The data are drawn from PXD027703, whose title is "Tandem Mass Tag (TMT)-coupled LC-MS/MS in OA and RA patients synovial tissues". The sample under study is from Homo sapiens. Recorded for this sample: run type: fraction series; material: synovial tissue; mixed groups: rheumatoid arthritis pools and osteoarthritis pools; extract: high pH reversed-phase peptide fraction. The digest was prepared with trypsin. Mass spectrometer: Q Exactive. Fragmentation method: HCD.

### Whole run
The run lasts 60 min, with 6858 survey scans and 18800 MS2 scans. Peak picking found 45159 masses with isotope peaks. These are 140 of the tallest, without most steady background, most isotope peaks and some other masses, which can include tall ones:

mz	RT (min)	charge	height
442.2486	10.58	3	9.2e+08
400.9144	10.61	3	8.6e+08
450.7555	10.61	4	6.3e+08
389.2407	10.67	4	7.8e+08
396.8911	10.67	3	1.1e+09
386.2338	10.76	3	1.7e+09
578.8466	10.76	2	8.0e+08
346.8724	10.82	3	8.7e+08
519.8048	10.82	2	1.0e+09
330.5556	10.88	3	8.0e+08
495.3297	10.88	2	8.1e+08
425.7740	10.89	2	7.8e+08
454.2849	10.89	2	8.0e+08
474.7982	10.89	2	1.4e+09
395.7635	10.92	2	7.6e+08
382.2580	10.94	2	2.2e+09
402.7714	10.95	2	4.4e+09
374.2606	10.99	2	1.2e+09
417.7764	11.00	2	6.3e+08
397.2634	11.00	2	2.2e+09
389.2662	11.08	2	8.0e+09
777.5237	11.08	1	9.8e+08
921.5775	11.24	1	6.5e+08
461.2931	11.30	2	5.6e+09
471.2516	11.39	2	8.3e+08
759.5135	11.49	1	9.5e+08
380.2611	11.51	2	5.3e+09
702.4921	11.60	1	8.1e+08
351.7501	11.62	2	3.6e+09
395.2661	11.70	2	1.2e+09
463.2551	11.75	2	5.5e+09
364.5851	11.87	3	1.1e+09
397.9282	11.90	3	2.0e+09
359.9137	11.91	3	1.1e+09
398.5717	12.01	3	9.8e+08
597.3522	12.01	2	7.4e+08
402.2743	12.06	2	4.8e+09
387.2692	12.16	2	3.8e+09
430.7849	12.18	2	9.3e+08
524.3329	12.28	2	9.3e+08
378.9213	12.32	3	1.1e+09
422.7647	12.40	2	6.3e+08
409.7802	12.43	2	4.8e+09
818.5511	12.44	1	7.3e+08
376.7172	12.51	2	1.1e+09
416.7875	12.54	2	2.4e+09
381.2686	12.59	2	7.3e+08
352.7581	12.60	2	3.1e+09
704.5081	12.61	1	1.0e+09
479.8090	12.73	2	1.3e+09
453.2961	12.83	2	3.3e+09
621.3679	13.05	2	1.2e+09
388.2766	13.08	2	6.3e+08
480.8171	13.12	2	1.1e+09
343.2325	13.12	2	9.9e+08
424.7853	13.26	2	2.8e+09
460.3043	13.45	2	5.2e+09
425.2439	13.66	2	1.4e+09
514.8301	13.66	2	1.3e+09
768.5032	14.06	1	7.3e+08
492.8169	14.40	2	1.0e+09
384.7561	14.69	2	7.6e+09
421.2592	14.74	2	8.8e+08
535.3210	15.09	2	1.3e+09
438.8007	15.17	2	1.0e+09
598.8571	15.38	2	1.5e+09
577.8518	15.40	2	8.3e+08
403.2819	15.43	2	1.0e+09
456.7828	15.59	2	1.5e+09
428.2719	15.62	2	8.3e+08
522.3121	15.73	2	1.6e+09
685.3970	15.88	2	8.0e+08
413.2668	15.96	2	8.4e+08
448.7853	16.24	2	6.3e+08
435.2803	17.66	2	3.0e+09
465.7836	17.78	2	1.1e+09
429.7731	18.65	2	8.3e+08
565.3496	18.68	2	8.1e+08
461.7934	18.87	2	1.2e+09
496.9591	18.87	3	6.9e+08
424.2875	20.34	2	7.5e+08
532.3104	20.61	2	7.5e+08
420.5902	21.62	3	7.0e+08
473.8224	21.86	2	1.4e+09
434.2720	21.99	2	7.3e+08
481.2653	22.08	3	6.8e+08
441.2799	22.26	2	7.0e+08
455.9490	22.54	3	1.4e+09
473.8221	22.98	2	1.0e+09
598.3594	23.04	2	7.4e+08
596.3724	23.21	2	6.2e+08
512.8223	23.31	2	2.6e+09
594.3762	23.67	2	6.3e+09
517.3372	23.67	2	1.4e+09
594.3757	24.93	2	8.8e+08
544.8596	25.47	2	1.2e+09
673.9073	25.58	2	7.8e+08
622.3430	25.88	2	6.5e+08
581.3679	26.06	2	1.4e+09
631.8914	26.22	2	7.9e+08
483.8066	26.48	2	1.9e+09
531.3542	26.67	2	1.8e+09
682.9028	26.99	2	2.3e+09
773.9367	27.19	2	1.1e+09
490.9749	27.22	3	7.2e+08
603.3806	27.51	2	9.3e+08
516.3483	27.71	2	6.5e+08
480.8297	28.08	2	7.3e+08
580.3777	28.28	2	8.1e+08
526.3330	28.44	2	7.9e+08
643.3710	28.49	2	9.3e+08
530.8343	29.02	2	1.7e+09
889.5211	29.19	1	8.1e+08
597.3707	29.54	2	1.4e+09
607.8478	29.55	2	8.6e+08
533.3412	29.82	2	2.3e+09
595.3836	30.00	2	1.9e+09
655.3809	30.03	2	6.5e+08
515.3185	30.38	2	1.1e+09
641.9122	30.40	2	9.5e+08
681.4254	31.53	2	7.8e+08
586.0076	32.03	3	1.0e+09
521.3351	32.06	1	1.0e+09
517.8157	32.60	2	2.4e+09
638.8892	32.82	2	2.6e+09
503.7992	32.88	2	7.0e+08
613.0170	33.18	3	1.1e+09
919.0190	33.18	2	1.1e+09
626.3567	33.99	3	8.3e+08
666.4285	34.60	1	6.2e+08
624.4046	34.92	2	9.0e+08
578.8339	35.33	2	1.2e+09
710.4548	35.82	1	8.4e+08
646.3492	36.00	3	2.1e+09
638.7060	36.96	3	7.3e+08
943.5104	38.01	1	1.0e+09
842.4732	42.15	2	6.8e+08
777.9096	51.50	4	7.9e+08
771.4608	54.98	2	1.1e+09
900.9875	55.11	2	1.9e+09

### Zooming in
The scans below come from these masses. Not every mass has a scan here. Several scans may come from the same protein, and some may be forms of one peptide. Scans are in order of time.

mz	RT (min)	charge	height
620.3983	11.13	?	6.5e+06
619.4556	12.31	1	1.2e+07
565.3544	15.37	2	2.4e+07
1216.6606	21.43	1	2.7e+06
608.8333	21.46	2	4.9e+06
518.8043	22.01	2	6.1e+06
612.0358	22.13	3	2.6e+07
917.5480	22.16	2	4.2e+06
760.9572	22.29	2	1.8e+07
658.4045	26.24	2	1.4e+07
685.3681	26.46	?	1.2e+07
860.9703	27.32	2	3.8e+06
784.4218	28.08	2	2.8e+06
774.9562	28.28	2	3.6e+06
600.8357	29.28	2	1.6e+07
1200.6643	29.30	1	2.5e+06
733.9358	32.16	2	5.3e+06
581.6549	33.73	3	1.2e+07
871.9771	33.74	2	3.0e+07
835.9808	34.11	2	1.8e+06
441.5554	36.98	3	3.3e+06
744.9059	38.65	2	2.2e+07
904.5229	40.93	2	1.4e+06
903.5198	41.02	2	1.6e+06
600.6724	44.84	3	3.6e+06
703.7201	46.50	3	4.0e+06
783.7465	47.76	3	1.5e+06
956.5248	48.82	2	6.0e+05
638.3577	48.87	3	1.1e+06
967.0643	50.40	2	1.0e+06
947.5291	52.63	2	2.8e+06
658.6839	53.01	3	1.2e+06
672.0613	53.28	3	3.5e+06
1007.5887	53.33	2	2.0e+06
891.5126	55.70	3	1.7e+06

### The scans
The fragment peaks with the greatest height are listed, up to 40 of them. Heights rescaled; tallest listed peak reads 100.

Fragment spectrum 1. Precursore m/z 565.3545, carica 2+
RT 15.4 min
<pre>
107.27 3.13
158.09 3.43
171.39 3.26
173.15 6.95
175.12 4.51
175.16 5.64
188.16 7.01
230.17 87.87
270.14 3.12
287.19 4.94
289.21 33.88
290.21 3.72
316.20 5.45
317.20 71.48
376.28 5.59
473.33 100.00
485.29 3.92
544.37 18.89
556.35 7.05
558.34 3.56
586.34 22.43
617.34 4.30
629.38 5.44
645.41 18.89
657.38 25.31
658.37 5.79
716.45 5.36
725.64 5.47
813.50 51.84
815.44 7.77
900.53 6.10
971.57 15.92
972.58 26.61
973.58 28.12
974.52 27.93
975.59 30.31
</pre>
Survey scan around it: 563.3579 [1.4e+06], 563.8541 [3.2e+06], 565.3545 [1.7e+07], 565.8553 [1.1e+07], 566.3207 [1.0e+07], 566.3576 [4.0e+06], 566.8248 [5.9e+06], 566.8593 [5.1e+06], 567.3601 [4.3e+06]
Top hit: [TMT6plex]-SPATAPK[TMT6plex]
Match confidence: 90%
Identified fragments:
- 230.17: cleaved tag
- 270.14: internal-PAT
- 289.21: a1
- 317.20: b1
- 376.28: y1
- 473.33: y2
- 485.29: b3
- 544.37: y3
- 556.35: prec-H2O++
- 558.34: a4
- 586.34: b4
- 645.41: y4
- 657.38: b5
- 716.45: y5
- 813.50: y6

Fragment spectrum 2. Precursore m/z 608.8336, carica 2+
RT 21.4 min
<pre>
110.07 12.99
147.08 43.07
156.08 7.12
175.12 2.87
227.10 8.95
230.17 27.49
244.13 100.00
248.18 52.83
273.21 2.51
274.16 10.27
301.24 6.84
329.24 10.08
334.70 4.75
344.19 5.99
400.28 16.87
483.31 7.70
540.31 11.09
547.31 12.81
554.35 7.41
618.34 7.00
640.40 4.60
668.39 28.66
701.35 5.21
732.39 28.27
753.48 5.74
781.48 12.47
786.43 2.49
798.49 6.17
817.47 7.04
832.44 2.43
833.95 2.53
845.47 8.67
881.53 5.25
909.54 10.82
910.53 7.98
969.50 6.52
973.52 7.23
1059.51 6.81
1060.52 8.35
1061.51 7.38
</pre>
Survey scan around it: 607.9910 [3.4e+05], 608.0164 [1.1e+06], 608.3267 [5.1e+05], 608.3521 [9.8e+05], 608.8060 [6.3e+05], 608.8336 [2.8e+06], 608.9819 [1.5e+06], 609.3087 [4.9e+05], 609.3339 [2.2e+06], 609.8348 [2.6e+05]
Top hit: [TMT6plex]-VAM[Oxidation]ANIQPQ
Match confidence: 99%
Identified fragments:
- 147.08: y1
- 227.10: y2-NH3
- 230.17: cleaved tag
- 244.13: y2
- 301.24: a1
- 329.24: b1
- 400.28: b2
- 483.31: b3-CH4SO
- 547.31: b3
- 554.35: b4-CH4SO
- 618.34: b4
- 668.39: b5-CH4SO
- 732.39: b5
- 781.48: b6-CH4SO
- 845.47: b6
- 909.54: b7-CH4SO

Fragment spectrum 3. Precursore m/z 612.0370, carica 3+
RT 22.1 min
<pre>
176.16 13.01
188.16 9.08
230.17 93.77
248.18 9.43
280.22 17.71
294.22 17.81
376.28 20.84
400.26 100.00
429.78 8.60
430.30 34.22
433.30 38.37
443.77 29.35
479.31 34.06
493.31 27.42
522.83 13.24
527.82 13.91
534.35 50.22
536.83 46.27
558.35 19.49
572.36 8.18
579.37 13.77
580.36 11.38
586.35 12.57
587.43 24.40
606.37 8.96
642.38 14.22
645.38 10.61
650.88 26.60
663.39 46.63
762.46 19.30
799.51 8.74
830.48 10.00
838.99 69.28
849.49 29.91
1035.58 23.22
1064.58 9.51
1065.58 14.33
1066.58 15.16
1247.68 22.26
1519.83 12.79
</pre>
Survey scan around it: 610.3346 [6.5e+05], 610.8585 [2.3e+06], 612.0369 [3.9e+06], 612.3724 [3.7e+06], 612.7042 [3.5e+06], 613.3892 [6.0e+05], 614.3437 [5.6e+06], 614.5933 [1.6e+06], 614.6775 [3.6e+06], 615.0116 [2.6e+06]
Top hit: [TMT6plex]-K[TMT6plex]PDSVSVETGK[TMT6plex]
Match confidence: 99%
Identified fragments:
- 230.17: cleaved tag
- 294.22: b1++
- 376.28: y1
- 400.26: b3++
- 433.30: y2
- 443.77: b4++
- 493.31: b5++
- 527.82: b6-H2O++
- 534.35: y3
- 536.83: b6++
- 586.35: b7++
- 587.43: b1
- 645.38: y4-H2O
- 650.88: b8++
- 663.39: y4
- 762.46: y5
- 799.51: b3
- 849.49: y6
- 1035.58: y8
- 1247.68: y10

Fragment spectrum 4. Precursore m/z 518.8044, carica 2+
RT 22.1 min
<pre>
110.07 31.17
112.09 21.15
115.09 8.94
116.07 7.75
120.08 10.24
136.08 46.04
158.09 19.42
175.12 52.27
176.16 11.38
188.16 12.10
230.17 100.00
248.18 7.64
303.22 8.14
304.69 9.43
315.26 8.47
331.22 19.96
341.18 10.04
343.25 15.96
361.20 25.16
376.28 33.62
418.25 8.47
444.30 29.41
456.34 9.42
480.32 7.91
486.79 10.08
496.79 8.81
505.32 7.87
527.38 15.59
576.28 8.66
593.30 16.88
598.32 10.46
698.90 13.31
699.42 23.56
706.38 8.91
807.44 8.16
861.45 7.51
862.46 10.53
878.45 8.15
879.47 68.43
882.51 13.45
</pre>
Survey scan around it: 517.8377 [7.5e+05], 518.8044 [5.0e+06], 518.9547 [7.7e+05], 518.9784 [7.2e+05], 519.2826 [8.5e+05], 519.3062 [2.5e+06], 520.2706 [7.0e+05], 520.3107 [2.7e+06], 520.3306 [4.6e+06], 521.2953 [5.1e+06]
Top hit: [TMT6plex]-TLPTGYR
Match confidence: 90%
Identified fragments:
- 112.09: R-NH3 immonium
- 136.08: Y immonium
- 158.09: y1-NH3
- 175.12: y1
- 230.17: cleaved tag
- 303.22: a1
- 331.22: b1
- 444.30: b2
- 576.28: y5-NH3
- 593.30: y5
- 699.42: b5
- 706.38: y6

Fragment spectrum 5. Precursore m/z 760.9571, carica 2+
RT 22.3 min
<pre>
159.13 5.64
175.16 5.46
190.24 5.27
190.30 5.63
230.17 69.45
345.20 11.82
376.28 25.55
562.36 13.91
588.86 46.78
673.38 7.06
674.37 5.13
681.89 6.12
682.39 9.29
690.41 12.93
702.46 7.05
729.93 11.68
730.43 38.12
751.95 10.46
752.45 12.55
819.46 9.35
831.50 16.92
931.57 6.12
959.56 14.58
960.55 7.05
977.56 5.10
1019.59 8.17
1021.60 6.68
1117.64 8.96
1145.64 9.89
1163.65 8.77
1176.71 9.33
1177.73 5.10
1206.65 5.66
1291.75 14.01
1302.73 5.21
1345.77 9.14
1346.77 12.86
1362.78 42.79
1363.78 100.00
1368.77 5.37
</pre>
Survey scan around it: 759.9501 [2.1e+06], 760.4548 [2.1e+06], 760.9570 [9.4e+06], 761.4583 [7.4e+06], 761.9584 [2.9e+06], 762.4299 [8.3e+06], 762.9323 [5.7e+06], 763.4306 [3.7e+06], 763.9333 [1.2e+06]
Top hit: unidentified

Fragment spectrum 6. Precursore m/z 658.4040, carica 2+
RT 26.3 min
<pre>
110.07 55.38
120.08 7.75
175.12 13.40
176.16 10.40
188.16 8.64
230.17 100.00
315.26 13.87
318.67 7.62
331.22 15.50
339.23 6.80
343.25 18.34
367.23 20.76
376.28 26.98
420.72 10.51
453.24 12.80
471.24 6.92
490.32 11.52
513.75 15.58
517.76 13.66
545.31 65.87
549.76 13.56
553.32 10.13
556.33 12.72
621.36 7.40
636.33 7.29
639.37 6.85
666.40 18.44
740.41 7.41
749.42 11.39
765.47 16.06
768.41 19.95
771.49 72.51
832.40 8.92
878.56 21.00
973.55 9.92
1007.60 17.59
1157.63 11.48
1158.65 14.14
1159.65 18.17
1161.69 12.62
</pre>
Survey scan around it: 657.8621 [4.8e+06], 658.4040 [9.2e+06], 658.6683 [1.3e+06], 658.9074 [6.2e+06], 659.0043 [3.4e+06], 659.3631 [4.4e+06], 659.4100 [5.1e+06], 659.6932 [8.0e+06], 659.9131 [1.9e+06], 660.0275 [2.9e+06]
Top hit: unassigned

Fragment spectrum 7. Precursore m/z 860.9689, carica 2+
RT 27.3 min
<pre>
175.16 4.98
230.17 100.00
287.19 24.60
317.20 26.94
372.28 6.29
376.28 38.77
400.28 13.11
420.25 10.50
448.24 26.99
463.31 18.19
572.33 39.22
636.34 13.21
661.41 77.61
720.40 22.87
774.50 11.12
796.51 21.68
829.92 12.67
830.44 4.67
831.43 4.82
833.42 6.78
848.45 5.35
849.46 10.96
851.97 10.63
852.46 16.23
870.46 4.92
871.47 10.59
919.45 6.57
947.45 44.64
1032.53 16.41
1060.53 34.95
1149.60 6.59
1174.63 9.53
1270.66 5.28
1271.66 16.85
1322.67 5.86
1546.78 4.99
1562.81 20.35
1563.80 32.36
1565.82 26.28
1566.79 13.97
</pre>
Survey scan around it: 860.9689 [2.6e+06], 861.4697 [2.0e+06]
Top hit: [TMT6plex]-GIGDC[Carbamidomethyl]TNLPTSK[TMT6plex]
Match confidence: 99%
Identified fragments:
- 230.17: cleaved tag
- 287.19: b1
- 372.28: a2
- 376.28: y1
- 400.28: b2
- 463.31: y2
- 572.33: b4
- 661.41: y4
- 774.50: y5
- 851.97: prec-H2O++
- 852.46: prec-NH3++
- 919.45: a7
- 947.45: b7
- 1032.53: a8
- 1060.53: b8

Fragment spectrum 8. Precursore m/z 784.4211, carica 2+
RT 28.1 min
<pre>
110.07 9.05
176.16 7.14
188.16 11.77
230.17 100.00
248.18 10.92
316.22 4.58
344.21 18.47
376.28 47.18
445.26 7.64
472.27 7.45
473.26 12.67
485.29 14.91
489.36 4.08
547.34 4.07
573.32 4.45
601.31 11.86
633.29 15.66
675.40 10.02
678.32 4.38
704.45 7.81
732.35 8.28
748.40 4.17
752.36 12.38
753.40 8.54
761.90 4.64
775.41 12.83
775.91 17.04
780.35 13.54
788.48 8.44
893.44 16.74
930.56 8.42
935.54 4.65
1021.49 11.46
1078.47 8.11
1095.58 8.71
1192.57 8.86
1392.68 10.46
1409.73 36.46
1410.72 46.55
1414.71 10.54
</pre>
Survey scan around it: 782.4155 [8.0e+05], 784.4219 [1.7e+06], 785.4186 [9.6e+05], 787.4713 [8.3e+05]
Top hit: [TMT6plex]-NQEMMSQIK[TMT6plex] selected as M+1
Match confidence: 90%
Identified fragments:
- 230.17: cleaved tag
- 316.22: a1
- 344.21: b1
- 376.28: y1
- 472.27: b2
- 489.36: y2
- 573.32: a3
- 601.31: b3
- 704.45: y4
- 732.35: b4
- 775.41: prec-NH3++
- 775.91: prec-NH3++ isotope
- 1095.58: y7

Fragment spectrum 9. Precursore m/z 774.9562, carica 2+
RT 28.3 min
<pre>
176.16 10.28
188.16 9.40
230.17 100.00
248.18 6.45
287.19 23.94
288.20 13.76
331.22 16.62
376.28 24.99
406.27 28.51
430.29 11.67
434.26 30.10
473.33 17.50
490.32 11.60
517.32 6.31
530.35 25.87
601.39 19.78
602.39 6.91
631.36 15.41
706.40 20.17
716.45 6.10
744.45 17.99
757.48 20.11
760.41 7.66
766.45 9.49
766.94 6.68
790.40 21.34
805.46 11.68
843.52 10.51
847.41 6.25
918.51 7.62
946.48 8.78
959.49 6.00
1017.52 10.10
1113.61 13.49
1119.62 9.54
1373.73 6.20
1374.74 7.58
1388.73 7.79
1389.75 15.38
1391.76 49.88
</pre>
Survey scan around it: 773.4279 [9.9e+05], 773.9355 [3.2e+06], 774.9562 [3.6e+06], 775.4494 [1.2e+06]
Top hit: [TMT6plex]-TVSNLVSENK[TMT6plex]
Match confidence: 99%
Identified fragments:
- 230.17: cleaved tag
- 331.22: b1
- 376.28: y1
- 430.29: b2
- 490.32: y2
- 517.32: b3
- 631.36: b4
- 706.40: y4
- 716.45: a5
- 744.45: b5
- 766.45: prec-NH3++
- 805.46: y5
- 843.52: b6
- 1119.62: y8

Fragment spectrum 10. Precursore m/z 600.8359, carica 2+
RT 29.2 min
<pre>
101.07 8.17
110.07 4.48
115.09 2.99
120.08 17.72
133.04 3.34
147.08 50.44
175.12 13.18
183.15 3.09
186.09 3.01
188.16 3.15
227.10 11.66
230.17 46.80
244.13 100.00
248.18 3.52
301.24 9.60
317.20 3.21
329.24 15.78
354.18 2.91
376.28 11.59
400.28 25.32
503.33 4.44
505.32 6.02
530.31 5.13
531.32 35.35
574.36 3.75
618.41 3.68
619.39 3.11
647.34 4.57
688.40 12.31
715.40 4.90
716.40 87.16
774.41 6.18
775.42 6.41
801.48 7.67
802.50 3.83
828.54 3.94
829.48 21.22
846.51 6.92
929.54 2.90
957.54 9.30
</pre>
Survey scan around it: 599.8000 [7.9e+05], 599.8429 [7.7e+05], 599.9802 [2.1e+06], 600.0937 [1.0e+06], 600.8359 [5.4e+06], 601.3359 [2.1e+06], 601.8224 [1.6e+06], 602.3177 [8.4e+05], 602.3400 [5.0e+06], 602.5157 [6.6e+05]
Against scan 2, this peptide measures about 16.00 Da lighter. The peaks in common include that scan's b1, b2, y1 and y2. Shifted by that mass: that scan's b3 to 531.32, b5 to 716.40, b6 to 829.48.
Top hit: [TMT6plex]-VAMANIQPQ
Match confidence: 99%
Identified fragments:
- 101.07: Q immonium
- 147.08: y1
- 186.09: internal-AN
- 227.10: y2-NH3
- 230.17: cleaved tag
- 244.13: y2
- 301.24: a1
- 329.24: b1
- 354.18: y3-H2O
- 400.28: b2
- 531.32: b3
- 688.40: a5
- 716.40: b5
- 829.48: b6
- 929.54: a7
- 957.54: b7

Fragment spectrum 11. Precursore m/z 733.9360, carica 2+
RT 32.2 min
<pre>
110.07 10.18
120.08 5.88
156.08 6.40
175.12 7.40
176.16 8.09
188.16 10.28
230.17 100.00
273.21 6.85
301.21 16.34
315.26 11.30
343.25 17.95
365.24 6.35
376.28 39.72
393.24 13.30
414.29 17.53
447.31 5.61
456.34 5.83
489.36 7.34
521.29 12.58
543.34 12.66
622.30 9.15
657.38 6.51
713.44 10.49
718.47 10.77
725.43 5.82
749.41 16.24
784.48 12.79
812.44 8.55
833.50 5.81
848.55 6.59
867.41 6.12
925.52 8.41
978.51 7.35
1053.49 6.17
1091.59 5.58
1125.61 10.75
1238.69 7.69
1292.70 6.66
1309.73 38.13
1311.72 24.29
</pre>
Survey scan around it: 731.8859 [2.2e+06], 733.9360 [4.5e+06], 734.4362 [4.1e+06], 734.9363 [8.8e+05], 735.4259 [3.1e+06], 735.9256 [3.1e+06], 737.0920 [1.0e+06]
Top hit: [TMT6plex]-YQLDTQLK[TMT6plex]
Match confidence: 99%
Identified fragments:
- 230.17: cleaved tag
- 365.24: a1
- 376.28: y1
- 393.24: b1
- 489.36: y2
- 521.29: b2
- 718.47: y4
- 749.41: b4
- 833.50: y5
- 978.51: b6

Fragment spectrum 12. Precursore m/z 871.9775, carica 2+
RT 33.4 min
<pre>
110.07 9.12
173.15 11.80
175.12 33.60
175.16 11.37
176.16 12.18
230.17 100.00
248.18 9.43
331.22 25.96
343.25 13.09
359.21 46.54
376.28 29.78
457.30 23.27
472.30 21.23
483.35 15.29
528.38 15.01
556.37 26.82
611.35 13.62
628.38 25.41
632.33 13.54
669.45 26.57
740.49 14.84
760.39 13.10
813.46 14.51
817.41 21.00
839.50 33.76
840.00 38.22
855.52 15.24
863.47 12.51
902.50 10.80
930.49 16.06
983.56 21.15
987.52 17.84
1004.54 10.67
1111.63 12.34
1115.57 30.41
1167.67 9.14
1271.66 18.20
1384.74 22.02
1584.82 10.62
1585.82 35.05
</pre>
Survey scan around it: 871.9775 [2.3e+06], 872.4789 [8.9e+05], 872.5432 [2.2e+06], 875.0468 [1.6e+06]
Top hit: [TMT6plex]-ELC[Carbamidomethyl]QGLGQPGSVLR
Match confidence: 99%
Identified fragments:
- 175.12: y1
- 230.17: cleaved tag
- 331.22: a1
- 359.21: b1
- 472.30: b2
- 611.35: y6-NH3
- 628.38: y6
- 632.33: b3
- 760.39: b4
- 813.46: y8
- 817.41: b5
- 863.47: prec-NH3++
- 902.50: a6
- 930.49: b6
- 983.56: y10
- 987.52: b7
- 1111.63: y11
- 1115.57: b8
- 1271.66: y12
- 1384.74: y13

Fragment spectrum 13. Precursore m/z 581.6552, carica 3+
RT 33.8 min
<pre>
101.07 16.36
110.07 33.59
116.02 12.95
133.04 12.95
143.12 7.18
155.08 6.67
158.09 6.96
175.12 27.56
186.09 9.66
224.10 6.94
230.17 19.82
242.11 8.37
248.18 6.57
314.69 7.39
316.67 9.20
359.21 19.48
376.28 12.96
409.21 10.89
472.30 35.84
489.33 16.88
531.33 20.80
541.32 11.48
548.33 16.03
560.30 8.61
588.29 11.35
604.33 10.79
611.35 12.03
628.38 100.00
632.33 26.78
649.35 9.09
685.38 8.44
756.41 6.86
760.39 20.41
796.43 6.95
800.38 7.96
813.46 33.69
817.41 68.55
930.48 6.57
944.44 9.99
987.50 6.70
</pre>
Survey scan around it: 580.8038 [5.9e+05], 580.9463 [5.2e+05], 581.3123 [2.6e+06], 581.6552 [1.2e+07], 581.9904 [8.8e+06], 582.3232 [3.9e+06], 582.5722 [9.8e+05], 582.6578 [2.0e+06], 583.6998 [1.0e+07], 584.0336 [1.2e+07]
The same neutral mass as scan 12, in a different charge state and at about the same time. The peaks in common include scan 12's b1, b2, b3, b4, b5, y1, y6 and y8.
Top hit: [TMT6plex]-ELC[Carbamidomethyl]QGLGQPGSVLR
Match confidence: 99%
Identified fragments:
- 101.07: Q immonium
- 133.04: C(cam) immonium
- 155.08: internal-PG
- 158.09: y1-NH3
- 175.12: y1
- 186.09: internal-QG
- 224.10: internal-PGS-H2O
- 230.17: cleaved tag
- 242.11: internal-PGS
- 314.69: y6++
- 359.21: b1
- 472.30: b2
- 531.33: y5
- 604.33: a3
- 611.35: y6-NH3
- 628.38: y6
- 632.33: b3
- 760.39: b4
- 796.43: y8-NH3
- 800.38: b5-NH3
- 813.46: y8
- 817.41: b5

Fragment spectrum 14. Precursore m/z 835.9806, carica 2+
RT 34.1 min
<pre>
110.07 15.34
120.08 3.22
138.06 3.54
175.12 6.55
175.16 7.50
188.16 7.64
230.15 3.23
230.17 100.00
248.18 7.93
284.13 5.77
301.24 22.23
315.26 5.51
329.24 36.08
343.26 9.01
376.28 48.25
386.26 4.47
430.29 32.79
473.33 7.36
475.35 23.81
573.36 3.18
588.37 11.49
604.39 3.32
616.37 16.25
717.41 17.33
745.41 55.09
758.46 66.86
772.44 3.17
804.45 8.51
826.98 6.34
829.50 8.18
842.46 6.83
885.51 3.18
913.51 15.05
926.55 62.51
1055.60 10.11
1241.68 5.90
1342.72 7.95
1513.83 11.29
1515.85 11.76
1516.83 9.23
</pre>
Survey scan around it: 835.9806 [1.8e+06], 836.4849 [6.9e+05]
Top hit: [TMT6plex]-VTWEPAPGEVK[TMT6plex]
Match confidence: 99%
Identified fragments:
- 230.17: cleaved tag
- 284.13: internal-PGE
- 301.24: a1
- 329.24: b1
- 376.28: y1
- 430.29: b2
- 475.35: y2
- 588.37: a3
- 604.39: y3
- 616.37: b3
- 717.41: a4
- 745.41: b4
- 758.46: y5
- 826.98: prec-H2O++
- 829.50: y6
- 842.46: b5
- 885.51: a6
- 913.51: b6
- 926.55: y7
- 1055.60: y8
- 1241.68: y9
- 1342.72: y10

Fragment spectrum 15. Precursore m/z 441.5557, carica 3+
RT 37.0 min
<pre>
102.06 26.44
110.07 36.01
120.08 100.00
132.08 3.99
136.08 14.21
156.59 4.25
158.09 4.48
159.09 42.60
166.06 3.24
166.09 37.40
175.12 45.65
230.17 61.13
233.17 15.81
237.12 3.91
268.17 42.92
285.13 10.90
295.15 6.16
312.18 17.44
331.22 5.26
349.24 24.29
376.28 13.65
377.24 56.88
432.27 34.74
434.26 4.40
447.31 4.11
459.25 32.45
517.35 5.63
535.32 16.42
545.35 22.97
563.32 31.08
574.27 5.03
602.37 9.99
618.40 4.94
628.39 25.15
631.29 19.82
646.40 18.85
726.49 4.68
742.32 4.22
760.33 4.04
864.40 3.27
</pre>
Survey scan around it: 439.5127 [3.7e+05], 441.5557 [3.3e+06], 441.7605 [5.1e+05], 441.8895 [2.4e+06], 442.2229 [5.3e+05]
Top hit: [TMT6plex]-FWEGDFHR
Match confidence: 99%
Identified fragments:
- 102.06: E immonium
- 110.07: H immonium
- 120.08: F immonium
- 156.59: y2++
- 158.09: y1-NH3
- 159.09: W immonium
- 175.12: y1
- 230.17: cleaved tag
- 285.13: internal-FH
- 295.15: y2-NH3
- 312.18: y2
- 349.24: a1
- 377.24: b1
- 459.25: y3
- 535.32: a2
- 563.32: b2
- 574.27: y4
- 631.29: y5
- 742.32: y6-H2O
- 760.33: y6
- 864.40: b5

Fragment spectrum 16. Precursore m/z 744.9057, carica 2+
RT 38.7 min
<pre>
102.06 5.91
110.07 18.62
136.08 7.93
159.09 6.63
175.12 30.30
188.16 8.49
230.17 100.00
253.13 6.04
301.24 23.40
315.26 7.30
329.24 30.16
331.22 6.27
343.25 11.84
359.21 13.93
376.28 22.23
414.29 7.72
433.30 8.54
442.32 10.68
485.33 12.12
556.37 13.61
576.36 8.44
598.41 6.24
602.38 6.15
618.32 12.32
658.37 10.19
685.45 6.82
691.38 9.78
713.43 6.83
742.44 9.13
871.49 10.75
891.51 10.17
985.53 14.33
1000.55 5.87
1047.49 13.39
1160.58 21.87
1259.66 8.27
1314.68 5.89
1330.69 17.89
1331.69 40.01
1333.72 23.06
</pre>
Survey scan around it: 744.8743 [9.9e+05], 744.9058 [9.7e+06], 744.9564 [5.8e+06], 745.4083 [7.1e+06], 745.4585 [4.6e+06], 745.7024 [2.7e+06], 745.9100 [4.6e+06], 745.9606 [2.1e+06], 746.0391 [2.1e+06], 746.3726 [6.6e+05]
Top hit: [TMT6plex]-VINWENVTER
Match confidence: 99%
Identified fragments:
- 102.06: E immonium
- 159.09: W immonium
- 175.12: y1
- 230.17: cleaved tag
- 301.24: a1
- 329.24: b1
- 442.32: b2
- 556.37: b3
- 618.32: y5
- 742.44: b4
- 871.49: b5
- 985.53: b6
- 1047.49: y8
- 1160.58: y9
- 1314.68: b9

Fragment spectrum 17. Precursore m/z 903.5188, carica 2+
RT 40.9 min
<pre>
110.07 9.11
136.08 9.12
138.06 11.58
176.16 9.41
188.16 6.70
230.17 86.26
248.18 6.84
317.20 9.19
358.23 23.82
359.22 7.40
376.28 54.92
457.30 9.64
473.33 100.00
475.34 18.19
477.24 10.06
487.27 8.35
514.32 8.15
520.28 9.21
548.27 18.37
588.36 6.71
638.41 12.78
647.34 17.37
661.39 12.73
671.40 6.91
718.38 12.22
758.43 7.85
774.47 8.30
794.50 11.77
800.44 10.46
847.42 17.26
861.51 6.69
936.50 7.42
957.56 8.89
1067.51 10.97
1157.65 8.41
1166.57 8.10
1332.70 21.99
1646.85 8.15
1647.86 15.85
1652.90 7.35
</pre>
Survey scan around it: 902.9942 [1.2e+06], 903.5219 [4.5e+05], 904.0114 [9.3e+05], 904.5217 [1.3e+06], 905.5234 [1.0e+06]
Top hit: [TMT6plex]-QVGFLSLQDDPK[TMT6plex] selected as M+1
Match confidence: 99%
Identified fragments:
- 230.17: cleaved tag
- 358.23: b1
- 376.28: y1
- 457.30: b2
- 473.33: y2
- 514.32: b3
- 588.36: y3
- 661.39: b4
- 774.47: b5
- 861.51: b6
- 957.56: b7-NH3
- 1332.70: b10

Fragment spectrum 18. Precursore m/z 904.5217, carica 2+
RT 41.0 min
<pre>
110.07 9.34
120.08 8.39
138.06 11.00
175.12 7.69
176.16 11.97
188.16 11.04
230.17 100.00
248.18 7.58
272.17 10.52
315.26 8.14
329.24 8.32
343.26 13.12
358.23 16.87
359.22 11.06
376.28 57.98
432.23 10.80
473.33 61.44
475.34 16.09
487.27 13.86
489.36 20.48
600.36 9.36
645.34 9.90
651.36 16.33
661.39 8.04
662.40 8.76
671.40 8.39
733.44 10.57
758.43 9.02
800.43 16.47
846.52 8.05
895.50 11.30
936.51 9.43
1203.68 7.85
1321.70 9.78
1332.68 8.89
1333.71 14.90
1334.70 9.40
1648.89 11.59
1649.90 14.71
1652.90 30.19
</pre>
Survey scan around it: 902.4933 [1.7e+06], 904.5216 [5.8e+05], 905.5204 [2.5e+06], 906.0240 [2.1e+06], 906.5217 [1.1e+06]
Top hit: [TMT6plex]-EQLAELQSGFVK[TMT6plex] selected as M+1
Match confidence: 85%
Identified fragments:
- 120.08: F immonium
- 230.17: cleaved tag
- 359.22: b1
- 376.28: y1
- 475.34: y2
- 487.27: b2
- 600.36: b3
- 662.40: y4-NH3
- 671.40: b4
- 800.43: b5
- 895.50: prec-NH3++
- 1332.68: b10

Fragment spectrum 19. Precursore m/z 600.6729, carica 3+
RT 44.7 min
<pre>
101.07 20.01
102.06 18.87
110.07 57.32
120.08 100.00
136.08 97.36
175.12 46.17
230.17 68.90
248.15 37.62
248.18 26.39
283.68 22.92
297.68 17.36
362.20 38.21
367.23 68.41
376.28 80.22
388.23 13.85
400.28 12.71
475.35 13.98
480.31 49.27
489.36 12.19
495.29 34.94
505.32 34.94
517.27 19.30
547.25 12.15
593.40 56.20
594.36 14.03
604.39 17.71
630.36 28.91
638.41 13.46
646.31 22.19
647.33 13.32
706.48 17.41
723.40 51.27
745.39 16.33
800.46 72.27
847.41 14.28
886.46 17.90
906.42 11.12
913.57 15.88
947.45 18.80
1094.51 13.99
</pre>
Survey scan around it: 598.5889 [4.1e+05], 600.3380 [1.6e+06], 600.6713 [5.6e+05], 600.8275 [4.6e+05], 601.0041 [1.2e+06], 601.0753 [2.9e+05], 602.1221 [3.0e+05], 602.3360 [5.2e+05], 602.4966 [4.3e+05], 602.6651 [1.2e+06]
Top hit: [TMT6plex]-HILIFSDVVQEDR
Match confidence: 90%
Identified fragments:
- 101.07: Q immonium
- 102.06: E immonium
- 110.07: H immonium
- 120.08: F immonium
- 175.12: y1
- 230.17: cleaved tag
- 367.23: b1
- 480.31: b2
- 547.25: y4
- 593.40: b3
- 646.31: y5
- 706.48: b4
- 745.39: y6
- 947.45: y8
- 1094.51: y9
Further peaks fit a co-eluting peptide: [TMT6plex]-HQVEYLGLLENVR/3 at m/z 600.34, with y3 388.23, b2 495.29, y4 517.27, b3 594.36, y5 630.36, b4 723.40, y7 800.46, b5 886.46

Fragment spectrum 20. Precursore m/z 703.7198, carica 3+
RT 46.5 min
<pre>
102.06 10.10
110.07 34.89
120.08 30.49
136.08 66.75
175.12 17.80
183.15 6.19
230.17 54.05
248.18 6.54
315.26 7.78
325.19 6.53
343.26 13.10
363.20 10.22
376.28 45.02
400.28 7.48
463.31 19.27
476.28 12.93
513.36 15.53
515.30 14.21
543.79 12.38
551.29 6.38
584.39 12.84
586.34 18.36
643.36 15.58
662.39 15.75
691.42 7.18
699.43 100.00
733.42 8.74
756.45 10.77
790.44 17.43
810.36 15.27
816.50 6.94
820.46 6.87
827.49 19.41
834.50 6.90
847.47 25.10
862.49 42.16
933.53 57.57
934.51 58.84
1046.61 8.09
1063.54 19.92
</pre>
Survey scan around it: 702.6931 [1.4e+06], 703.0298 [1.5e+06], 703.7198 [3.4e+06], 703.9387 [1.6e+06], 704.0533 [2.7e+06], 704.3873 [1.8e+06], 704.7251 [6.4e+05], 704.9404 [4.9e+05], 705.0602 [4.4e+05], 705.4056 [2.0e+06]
Top hit: [TMT6plex]-IGLADYALESGGASVISTR
Match confidence: 99%
Identified fragments:
- 102.06: E immonium
- 136.08: Y immonium
- 175.12: y1
- 230.17: cleaved tag
- 315.26: a1
- 343.26: b1
- 363.20: y3
- 400.28: b2
- 476.28: y4
- 513.36: b3
- 662.39: y6
- 699.43: b5
- 733.42: y7
- 790.44: y8
- 834.50: a6
- 847.47: y9
- 862.49: b6
- 933.53: b7
- 1046.61: b8
- 1063.54: y11

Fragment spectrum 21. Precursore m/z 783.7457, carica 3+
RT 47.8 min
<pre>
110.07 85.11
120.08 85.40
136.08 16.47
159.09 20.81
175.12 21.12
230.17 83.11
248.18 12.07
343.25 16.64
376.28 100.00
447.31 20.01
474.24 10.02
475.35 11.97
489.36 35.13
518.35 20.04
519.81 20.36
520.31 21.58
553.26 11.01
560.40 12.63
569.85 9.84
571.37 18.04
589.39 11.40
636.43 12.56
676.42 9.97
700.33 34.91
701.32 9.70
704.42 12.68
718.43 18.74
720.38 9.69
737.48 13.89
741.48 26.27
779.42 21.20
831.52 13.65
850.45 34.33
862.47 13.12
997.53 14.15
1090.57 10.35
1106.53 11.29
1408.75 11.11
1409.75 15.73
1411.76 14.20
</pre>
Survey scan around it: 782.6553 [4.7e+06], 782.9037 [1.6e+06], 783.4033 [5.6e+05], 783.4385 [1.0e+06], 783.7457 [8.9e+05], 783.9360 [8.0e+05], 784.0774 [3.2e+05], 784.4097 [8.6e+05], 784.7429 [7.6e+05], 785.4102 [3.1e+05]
Top hit: [TMT6plex]-C[Carbamidomethyl]YFPQTITQEYEAIK[TMT6plex]
Match confidence: 90%
Identified fragments:
- 120.08: F immonium
- 136.08: Y immonium
- 230.17: cleaved tag
- 376.28: y1
- 489.36: y2
- 553.26: b2
- 560.40: y3
- 700.33: b3

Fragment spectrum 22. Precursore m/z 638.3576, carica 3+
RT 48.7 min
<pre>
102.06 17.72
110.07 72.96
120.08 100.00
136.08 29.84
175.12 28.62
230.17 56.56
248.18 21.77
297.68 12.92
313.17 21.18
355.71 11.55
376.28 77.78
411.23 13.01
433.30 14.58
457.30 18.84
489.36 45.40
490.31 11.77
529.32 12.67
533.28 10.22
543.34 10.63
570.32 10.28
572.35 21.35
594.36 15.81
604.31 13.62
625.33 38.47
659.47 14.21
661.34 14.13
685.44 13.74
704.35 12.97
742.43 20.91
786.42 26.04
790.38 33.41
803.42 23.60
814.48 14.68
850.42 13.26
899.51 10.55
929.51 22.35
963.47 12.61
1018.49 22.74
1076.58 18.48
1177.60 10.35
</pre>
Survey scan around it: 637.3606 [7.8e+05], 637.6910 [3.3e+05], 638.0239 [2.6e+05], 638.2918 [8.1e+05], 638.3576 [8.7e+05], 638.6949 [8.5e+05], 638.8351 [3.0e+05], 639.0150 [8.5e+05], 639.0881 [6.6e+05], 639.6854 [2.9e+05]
Top hit: [TMT6plex]-SDTAGELDFSGLLK[TMT6plex] selected as M+2
Match confidence: 99%
Identified fragments:
- 102.06: E immonium
- 120.08: F immonium
- 230.17: cleaved tag
- 376.28: y1
- 489.36: y2
- 533.28: b3
- 604.31: b4
- 659.47: y4
- 661.34: b5
- 790.38: b6
- 1018.49: b8

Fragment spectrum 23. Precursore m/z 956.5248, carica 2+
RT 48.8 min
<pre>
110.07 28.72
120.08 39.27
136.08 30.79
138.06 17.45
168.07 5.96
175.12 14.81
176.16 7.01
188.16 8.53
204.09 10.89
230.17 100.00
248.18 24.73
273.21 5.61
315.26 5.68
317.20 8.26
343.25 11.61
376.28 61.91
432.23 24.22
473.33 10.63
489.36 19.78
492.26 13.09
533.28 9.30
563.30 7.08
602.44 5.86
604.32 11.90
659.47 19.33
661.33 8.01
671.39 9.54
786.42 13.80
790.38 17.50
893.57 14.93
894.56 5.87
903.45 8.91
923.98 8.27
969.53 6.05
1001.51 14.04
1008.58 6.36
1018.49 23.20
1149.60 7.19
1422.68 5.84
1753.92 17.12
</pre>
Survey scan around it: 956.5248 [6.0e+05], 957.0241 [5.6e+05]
Top hit: [TMT6plex]-SDTAGELDFSGLLK[TMT6plex] selected as M+1
Match confidence: 90%
Identified fragments:
- 120.08: F immonium
- 230.17: cleaved tag
- 317.20: b1
- 376.28: y1
- 432.23: b2
- 489.36: y2
- 533.28: b3
- 602.44: y3
- 604.32: b4
- 659.47: y4
- 661.33: b5
- 790.38: b6
- 893.57: y6
- 1018.49: b8
- 1422.68: b12

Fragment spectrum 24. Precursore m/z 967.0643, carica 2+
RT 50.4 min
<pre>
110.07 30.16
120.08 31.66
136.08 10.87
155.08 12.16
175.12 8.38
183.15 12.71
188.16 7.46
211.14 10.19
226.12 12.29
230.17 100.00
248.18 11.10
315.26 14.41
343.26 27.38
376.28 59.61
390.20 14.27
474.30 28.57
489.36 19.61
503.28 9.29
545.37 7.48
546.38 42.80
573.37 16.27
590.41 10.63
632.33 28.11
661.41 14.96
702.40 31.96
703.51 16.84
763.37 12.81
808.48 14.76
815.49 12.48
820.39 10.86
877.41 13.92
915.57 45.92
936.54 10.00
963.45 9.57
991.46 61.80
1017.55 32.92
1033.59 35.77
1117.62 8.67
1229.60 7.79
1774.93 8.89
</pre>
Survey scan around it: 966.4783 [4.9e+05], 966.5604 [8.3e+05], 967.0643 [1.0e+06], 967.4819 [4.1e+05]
Top hit: [TMT6plex]-LMVEISDPDLTLK[TMT6plex] selected as M+1
Match confidence: 99%
Identified fragments:
- 230.17: cleaved tag
- 315.26: a1
- 343.26: b1
- 376.28: y1
- 474.30: b2
- 489.36: y2
- 545.37: a3
- 573.37: b3
- 590.41: y3
- 702.40: b4
- 815.49: b5
- 915.57: y6
- 1017.55: b7

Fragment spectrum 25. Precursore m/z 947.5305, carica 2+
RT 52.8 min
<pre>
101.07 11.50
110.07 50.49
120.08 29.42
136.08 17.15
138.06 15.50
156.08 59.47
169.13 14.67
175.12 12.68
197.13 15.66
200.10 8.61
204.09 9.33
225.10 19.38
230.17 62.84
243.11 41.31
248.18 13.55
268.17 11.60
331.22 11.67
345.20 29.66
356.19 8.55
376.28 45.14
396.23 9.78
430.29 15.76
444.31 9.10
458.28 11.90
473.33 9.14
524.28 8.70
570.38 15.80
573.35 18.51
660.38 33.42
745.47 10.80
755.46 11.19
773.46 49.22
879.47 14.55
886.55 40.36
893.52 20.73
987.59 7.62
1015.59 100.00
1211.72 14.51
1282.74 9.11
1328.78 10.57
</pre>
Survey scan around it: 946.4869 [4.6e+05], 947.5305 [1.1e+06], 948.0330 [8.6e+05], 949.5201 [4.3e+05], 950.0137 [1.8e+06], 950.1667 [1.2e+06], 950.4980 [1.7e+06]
Top hit: [TMT6plex]-TIESILEPVAQQISH
Match confidence: 99%
Identified fragments:
- 101.07: Q immonium
- 110.07: H immonium
- 156.08: y1
- 169.13: internal-PV-CO
- 197.13: internal-PV
- 200.10: internal-AQ
- 225.10: y2-H2O
- 230.17: cleaved tag
- 243.11: y2
- 268.17: internal-PVA
- 331.22: b1
- 356.19: y3
- 396.23: internal-PVAQ
- 444.31: b2
- 524.28: internal-PVAQQ
- 573.35: b3
- 660.38: b4
- 745.47: a5
- 755.46: b5-H2O
- 773.46: b5
- 879.47: y8
- 886.55: b6
- 987.59: a7
- 1015.59: b7
- 1211.72: b9
- 1282.74: b10

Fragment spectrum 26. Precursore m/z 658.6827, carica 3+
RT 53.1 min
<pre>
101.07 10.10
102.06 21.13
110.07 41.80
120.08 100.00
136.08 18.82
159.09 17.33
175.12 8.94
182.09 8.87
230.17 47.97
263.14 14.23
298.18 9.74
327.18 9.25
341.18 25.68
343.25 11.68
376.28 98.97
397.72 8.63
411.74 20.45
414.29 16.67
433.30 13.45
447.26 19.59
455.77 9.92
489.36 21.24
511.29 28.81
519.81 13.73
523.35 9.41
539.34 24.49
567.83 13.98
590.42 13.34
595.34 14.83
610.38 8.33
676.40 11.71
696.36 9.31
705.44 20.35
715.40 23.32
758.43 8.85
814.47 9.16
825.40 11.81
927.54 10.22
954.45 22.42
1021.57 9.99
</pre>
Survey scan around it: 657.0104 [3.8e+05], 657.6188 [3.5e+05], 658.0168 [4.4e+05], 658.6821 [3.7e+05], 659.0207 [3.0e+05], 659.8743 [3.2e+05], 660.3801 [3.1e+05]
Relative to scan 16, the neutral mass is about 485.23 Da heavier. Shared peaks include scan 16's y1. Moved by the same mass: scan 16's b1 to 814.47 (b5 here), b2 to 927.54 (b6 here).
Top hit: [TMT6plex]-AIWN[Deamidated]VINWENVTER
Match confidence: 60%
Identified fragments:
- 102.06: E immonium
- 159.09: W immonium
- 175.12: y1
- 230.17: cleaved tag
- 414.29: b2
- 715.40: b4
- 814.47: b5
- 927.54: b6

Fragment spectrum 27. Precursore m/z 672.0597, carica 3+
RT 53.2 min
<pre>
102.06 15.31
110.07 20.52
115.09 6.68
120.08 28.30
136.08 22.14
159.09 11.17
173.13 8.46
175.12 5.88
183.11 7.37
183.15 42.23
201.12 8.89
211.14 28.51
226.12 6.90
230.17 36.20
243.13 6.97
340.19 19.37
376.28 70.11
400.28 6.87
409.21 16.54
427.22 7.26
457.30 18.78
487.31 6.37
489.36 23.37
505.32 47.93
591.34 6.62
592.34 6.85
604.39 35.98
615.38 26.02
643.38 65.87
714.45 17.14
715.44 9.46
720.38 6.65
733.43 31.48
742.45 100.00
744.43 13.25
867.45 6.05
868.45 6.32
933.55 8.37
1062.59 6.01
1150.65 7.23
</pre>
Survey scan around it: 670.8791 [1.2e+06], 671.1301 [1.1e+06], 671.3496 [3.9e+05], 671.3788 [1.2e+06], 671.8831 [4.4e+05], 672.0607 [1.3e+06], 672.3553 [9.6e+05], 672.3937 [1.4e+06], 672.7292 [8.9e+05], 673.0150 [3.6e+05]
Top hit: [TMT6plex]-GIGWVPIESLEVEK[TMT6plex]
Match confidence: 99%
Identified fragments:
- 102.06: E immonium
- 159.09: W immonium
- 173.13: internal-SL-CO
- 183.11: internal-SL-H2O
- 183.15: internal-PI-CO
- 201.12: internal-SL
- 211.14: internal-PI
- 230.17: cleaved tag
- 243.13: internal-IE
- 340.19: internal-PIE
- 376.28: y1
- 400.28: b2
- 427.22: internal-PIES
- 457.30: b3
- 487.31: y2-H2O
- 505.32: y2
- 604.39: y3
- 615.38: a4
- 643.38: b4
- 714.45: a5
- 733.43: y4
- 742.45: b5
- 933.55: y6
- 1062.59: y7
- 1150.65: b9-H2O

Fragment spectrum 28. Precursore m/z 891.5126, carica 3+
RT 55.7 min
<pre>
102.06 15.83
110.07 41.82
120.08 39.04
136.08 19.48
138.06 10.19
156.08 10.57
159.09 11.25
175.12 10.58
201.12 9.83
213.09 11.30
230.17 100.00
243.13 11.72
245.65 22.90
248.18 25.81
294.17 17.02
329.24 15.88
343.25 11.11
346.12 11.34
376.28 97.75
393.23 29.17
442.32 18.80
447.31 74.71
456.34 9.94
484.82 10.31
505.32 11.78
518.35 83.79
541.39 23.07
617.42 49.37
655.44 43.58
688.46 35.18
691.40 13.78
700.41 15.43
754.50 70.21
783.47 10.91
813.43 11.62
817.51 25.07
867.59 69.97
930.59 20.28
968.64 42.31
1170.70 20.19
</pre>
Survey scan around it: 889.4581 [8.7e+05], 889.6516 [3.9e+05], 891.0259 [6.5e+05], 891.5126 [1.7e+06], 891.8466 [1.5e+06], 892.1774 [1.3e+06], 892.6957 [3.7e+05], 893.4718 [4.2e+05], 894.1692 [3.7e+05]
Top hit: [TMT6plex]-VLVNVLTSDQTEDVLEAVAAK[TMT6plex]
Match confidence: 99%
Identified fragments:
- 102.06: E immonium
- 230.17: cleaved tag
- 243.13: internal-LE
- 329.24: b1
- 346.12: internal-TED
- 376.28: y1
- 442.32: b2
- 447.31: y2
- 518.35: y3
- 541.39: b3
- 617.42: y4
- 655.44: b4
- 688.46: y5
- 754.50: b5
- 817.51: y6
- 867.59: b6
- 930.59: y7
- 968.64: b7
- 1170.70: b9

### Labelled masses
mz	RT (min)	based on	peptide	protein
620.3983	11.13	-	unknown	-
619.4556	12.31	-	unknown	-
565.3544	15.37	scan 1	[TMT6plex]-SPATAPK[TMT6plex]	-
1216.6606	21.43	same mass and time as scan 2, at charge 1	[TMT6plex]-VAM[Oxidation]ANIQPQ	VCL
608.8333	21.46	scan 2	[TMT6plex]-VAM[Oxidation]ANIQPQ	VCL
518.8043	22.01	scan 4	[TMT6plex]-TLPTGYR	NEB
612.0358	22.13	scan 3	[TMT6plex]-K[TMT6plex]PDSVSVETGK[TMT6plex]	MYBPC2
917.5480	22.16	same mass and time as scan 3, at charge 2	[TMT6plex]-K[TMT6plex]PDSVSVETGK[TMT6plex]	MYBPC2
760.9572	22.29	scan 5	unknown	-
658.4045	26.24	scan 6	unknown	-
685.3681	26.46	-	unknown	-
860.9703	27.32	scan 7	[TMT6plex]-GIGDC[Carbamidomethyl]TNLPTSK[TMT6plex]	SQOR
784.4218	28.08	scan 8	[TMT6plex]-NQEMMSQIK[TMT6plex] selected as M+1	NEB
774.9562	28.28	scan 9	[TMT6plex]-TVSNLVSENK[TMT6plex]	NEB
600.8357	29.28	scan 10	[TMT6plex]-VAMANIQPQ	VCL
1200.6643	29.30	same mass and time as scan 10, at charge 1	[TMT6plex]-VAMANIQPQ	VCL
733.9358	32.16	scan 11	[TMT6plex]-YQLDTQLK[TMT6plex]	NEB
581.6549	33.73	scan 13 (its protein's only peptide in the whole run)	[TMT6plex]-ELC[Carbamidomethyl]QGLGQPGSVLR	RNH1 (rests on one peptide)
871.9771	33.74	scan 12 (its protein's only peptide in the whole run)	[TMT6plex]-ELC[Carbamidomethyl]QGLGQPGSVLR	RNH1 (rests on one peptide)
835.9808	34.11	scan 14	[TMT6plex]-VTWEPAPGEVK[TMT6plex]	COL12A1
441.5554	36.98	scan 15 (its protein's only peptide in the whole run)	[TMT6plex]-FWEGDFHR	CARS1 (rests on one peptide)
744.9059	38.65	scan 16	[TMT6plex]-VINWENVTER	SOD2
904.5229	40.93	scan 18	[TMT6plex]-EQLAELQSGFVK[TMT6plex] selected as M+1	-
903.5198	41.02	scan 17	[TMT6plex]-QVGFLSLQDDPK[TMT6plex] selected as M+1	NEB
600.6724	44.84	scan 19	[TMT6plex]-HILIFSDVVQEDR	MYBPC2
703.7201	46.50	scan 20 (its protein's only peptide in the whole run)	[TMT6plex]-IGLADYALESGGASVISTR	SUN2 (rests on one peptide)
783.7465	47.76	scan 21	[TMT6plex]-C[Carbamidomethyl]YFPQTITQEYEAIK[TMT6plex]	NEB
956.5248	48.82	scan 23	[TMT6plex]-SDTAGELDFSGLLK[TMT6plex] selected as M+1	MYBPC2
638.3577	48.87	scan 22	[TMT6plex]-SDTAGELDFSGLLK[TMT6plex] selected as M+2	MYBPC2
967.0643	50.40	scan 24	[TMT6plex]-LMVEISDPDLTLK[TMT6plex] selected as M+1	MYBPC2
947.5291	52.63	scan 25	[TMT6plex]-TIESILEPVAQQISH	VCL
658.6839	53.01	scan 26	[TMT6plex]-AIWN[Deamidated]VINWENVTER (uncertain)	SOD2, if the peptide is right
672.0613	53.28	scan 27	[TMT6plex]-GIGWVPIESLEVEK[TMT6plex]	NEB
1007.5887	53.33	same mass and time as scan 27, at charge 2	[TMT6plex]-GIGWVPIESLEVEK[TMT6plex]	NEB
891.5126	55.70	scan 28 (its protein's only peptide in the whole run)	[TMT6plex]-VLVNVLTSDQTEDVLEAVAAK[TMT6plex]	SNX17 (rests on one peptide)

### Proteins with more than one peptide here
- Scans 2, 10 and 25: 2 peptides of Vinculin (VCL, P18206). These scans cover residues 8-22 and 739-747 of its 1134 residues.
- Scans 3, 19, 22, 23 and 24: 4 peptides of Myosin-binding protein C, fast-type (MYBPC2, Q14324). These scans cover residues 57-67, 176-189, 276-288 and 404-416 of its 1141 residues.
- Scans 4, 8, 9, 11, 17, 21 and 27: 7 peptides of Nebulin (NEB, P20929). These scans cover residues 655-662, 716-730, 1587-1598, 1690-1703, 6081-6089, 6657-6663 and 7343-7352 of its 8525 residues.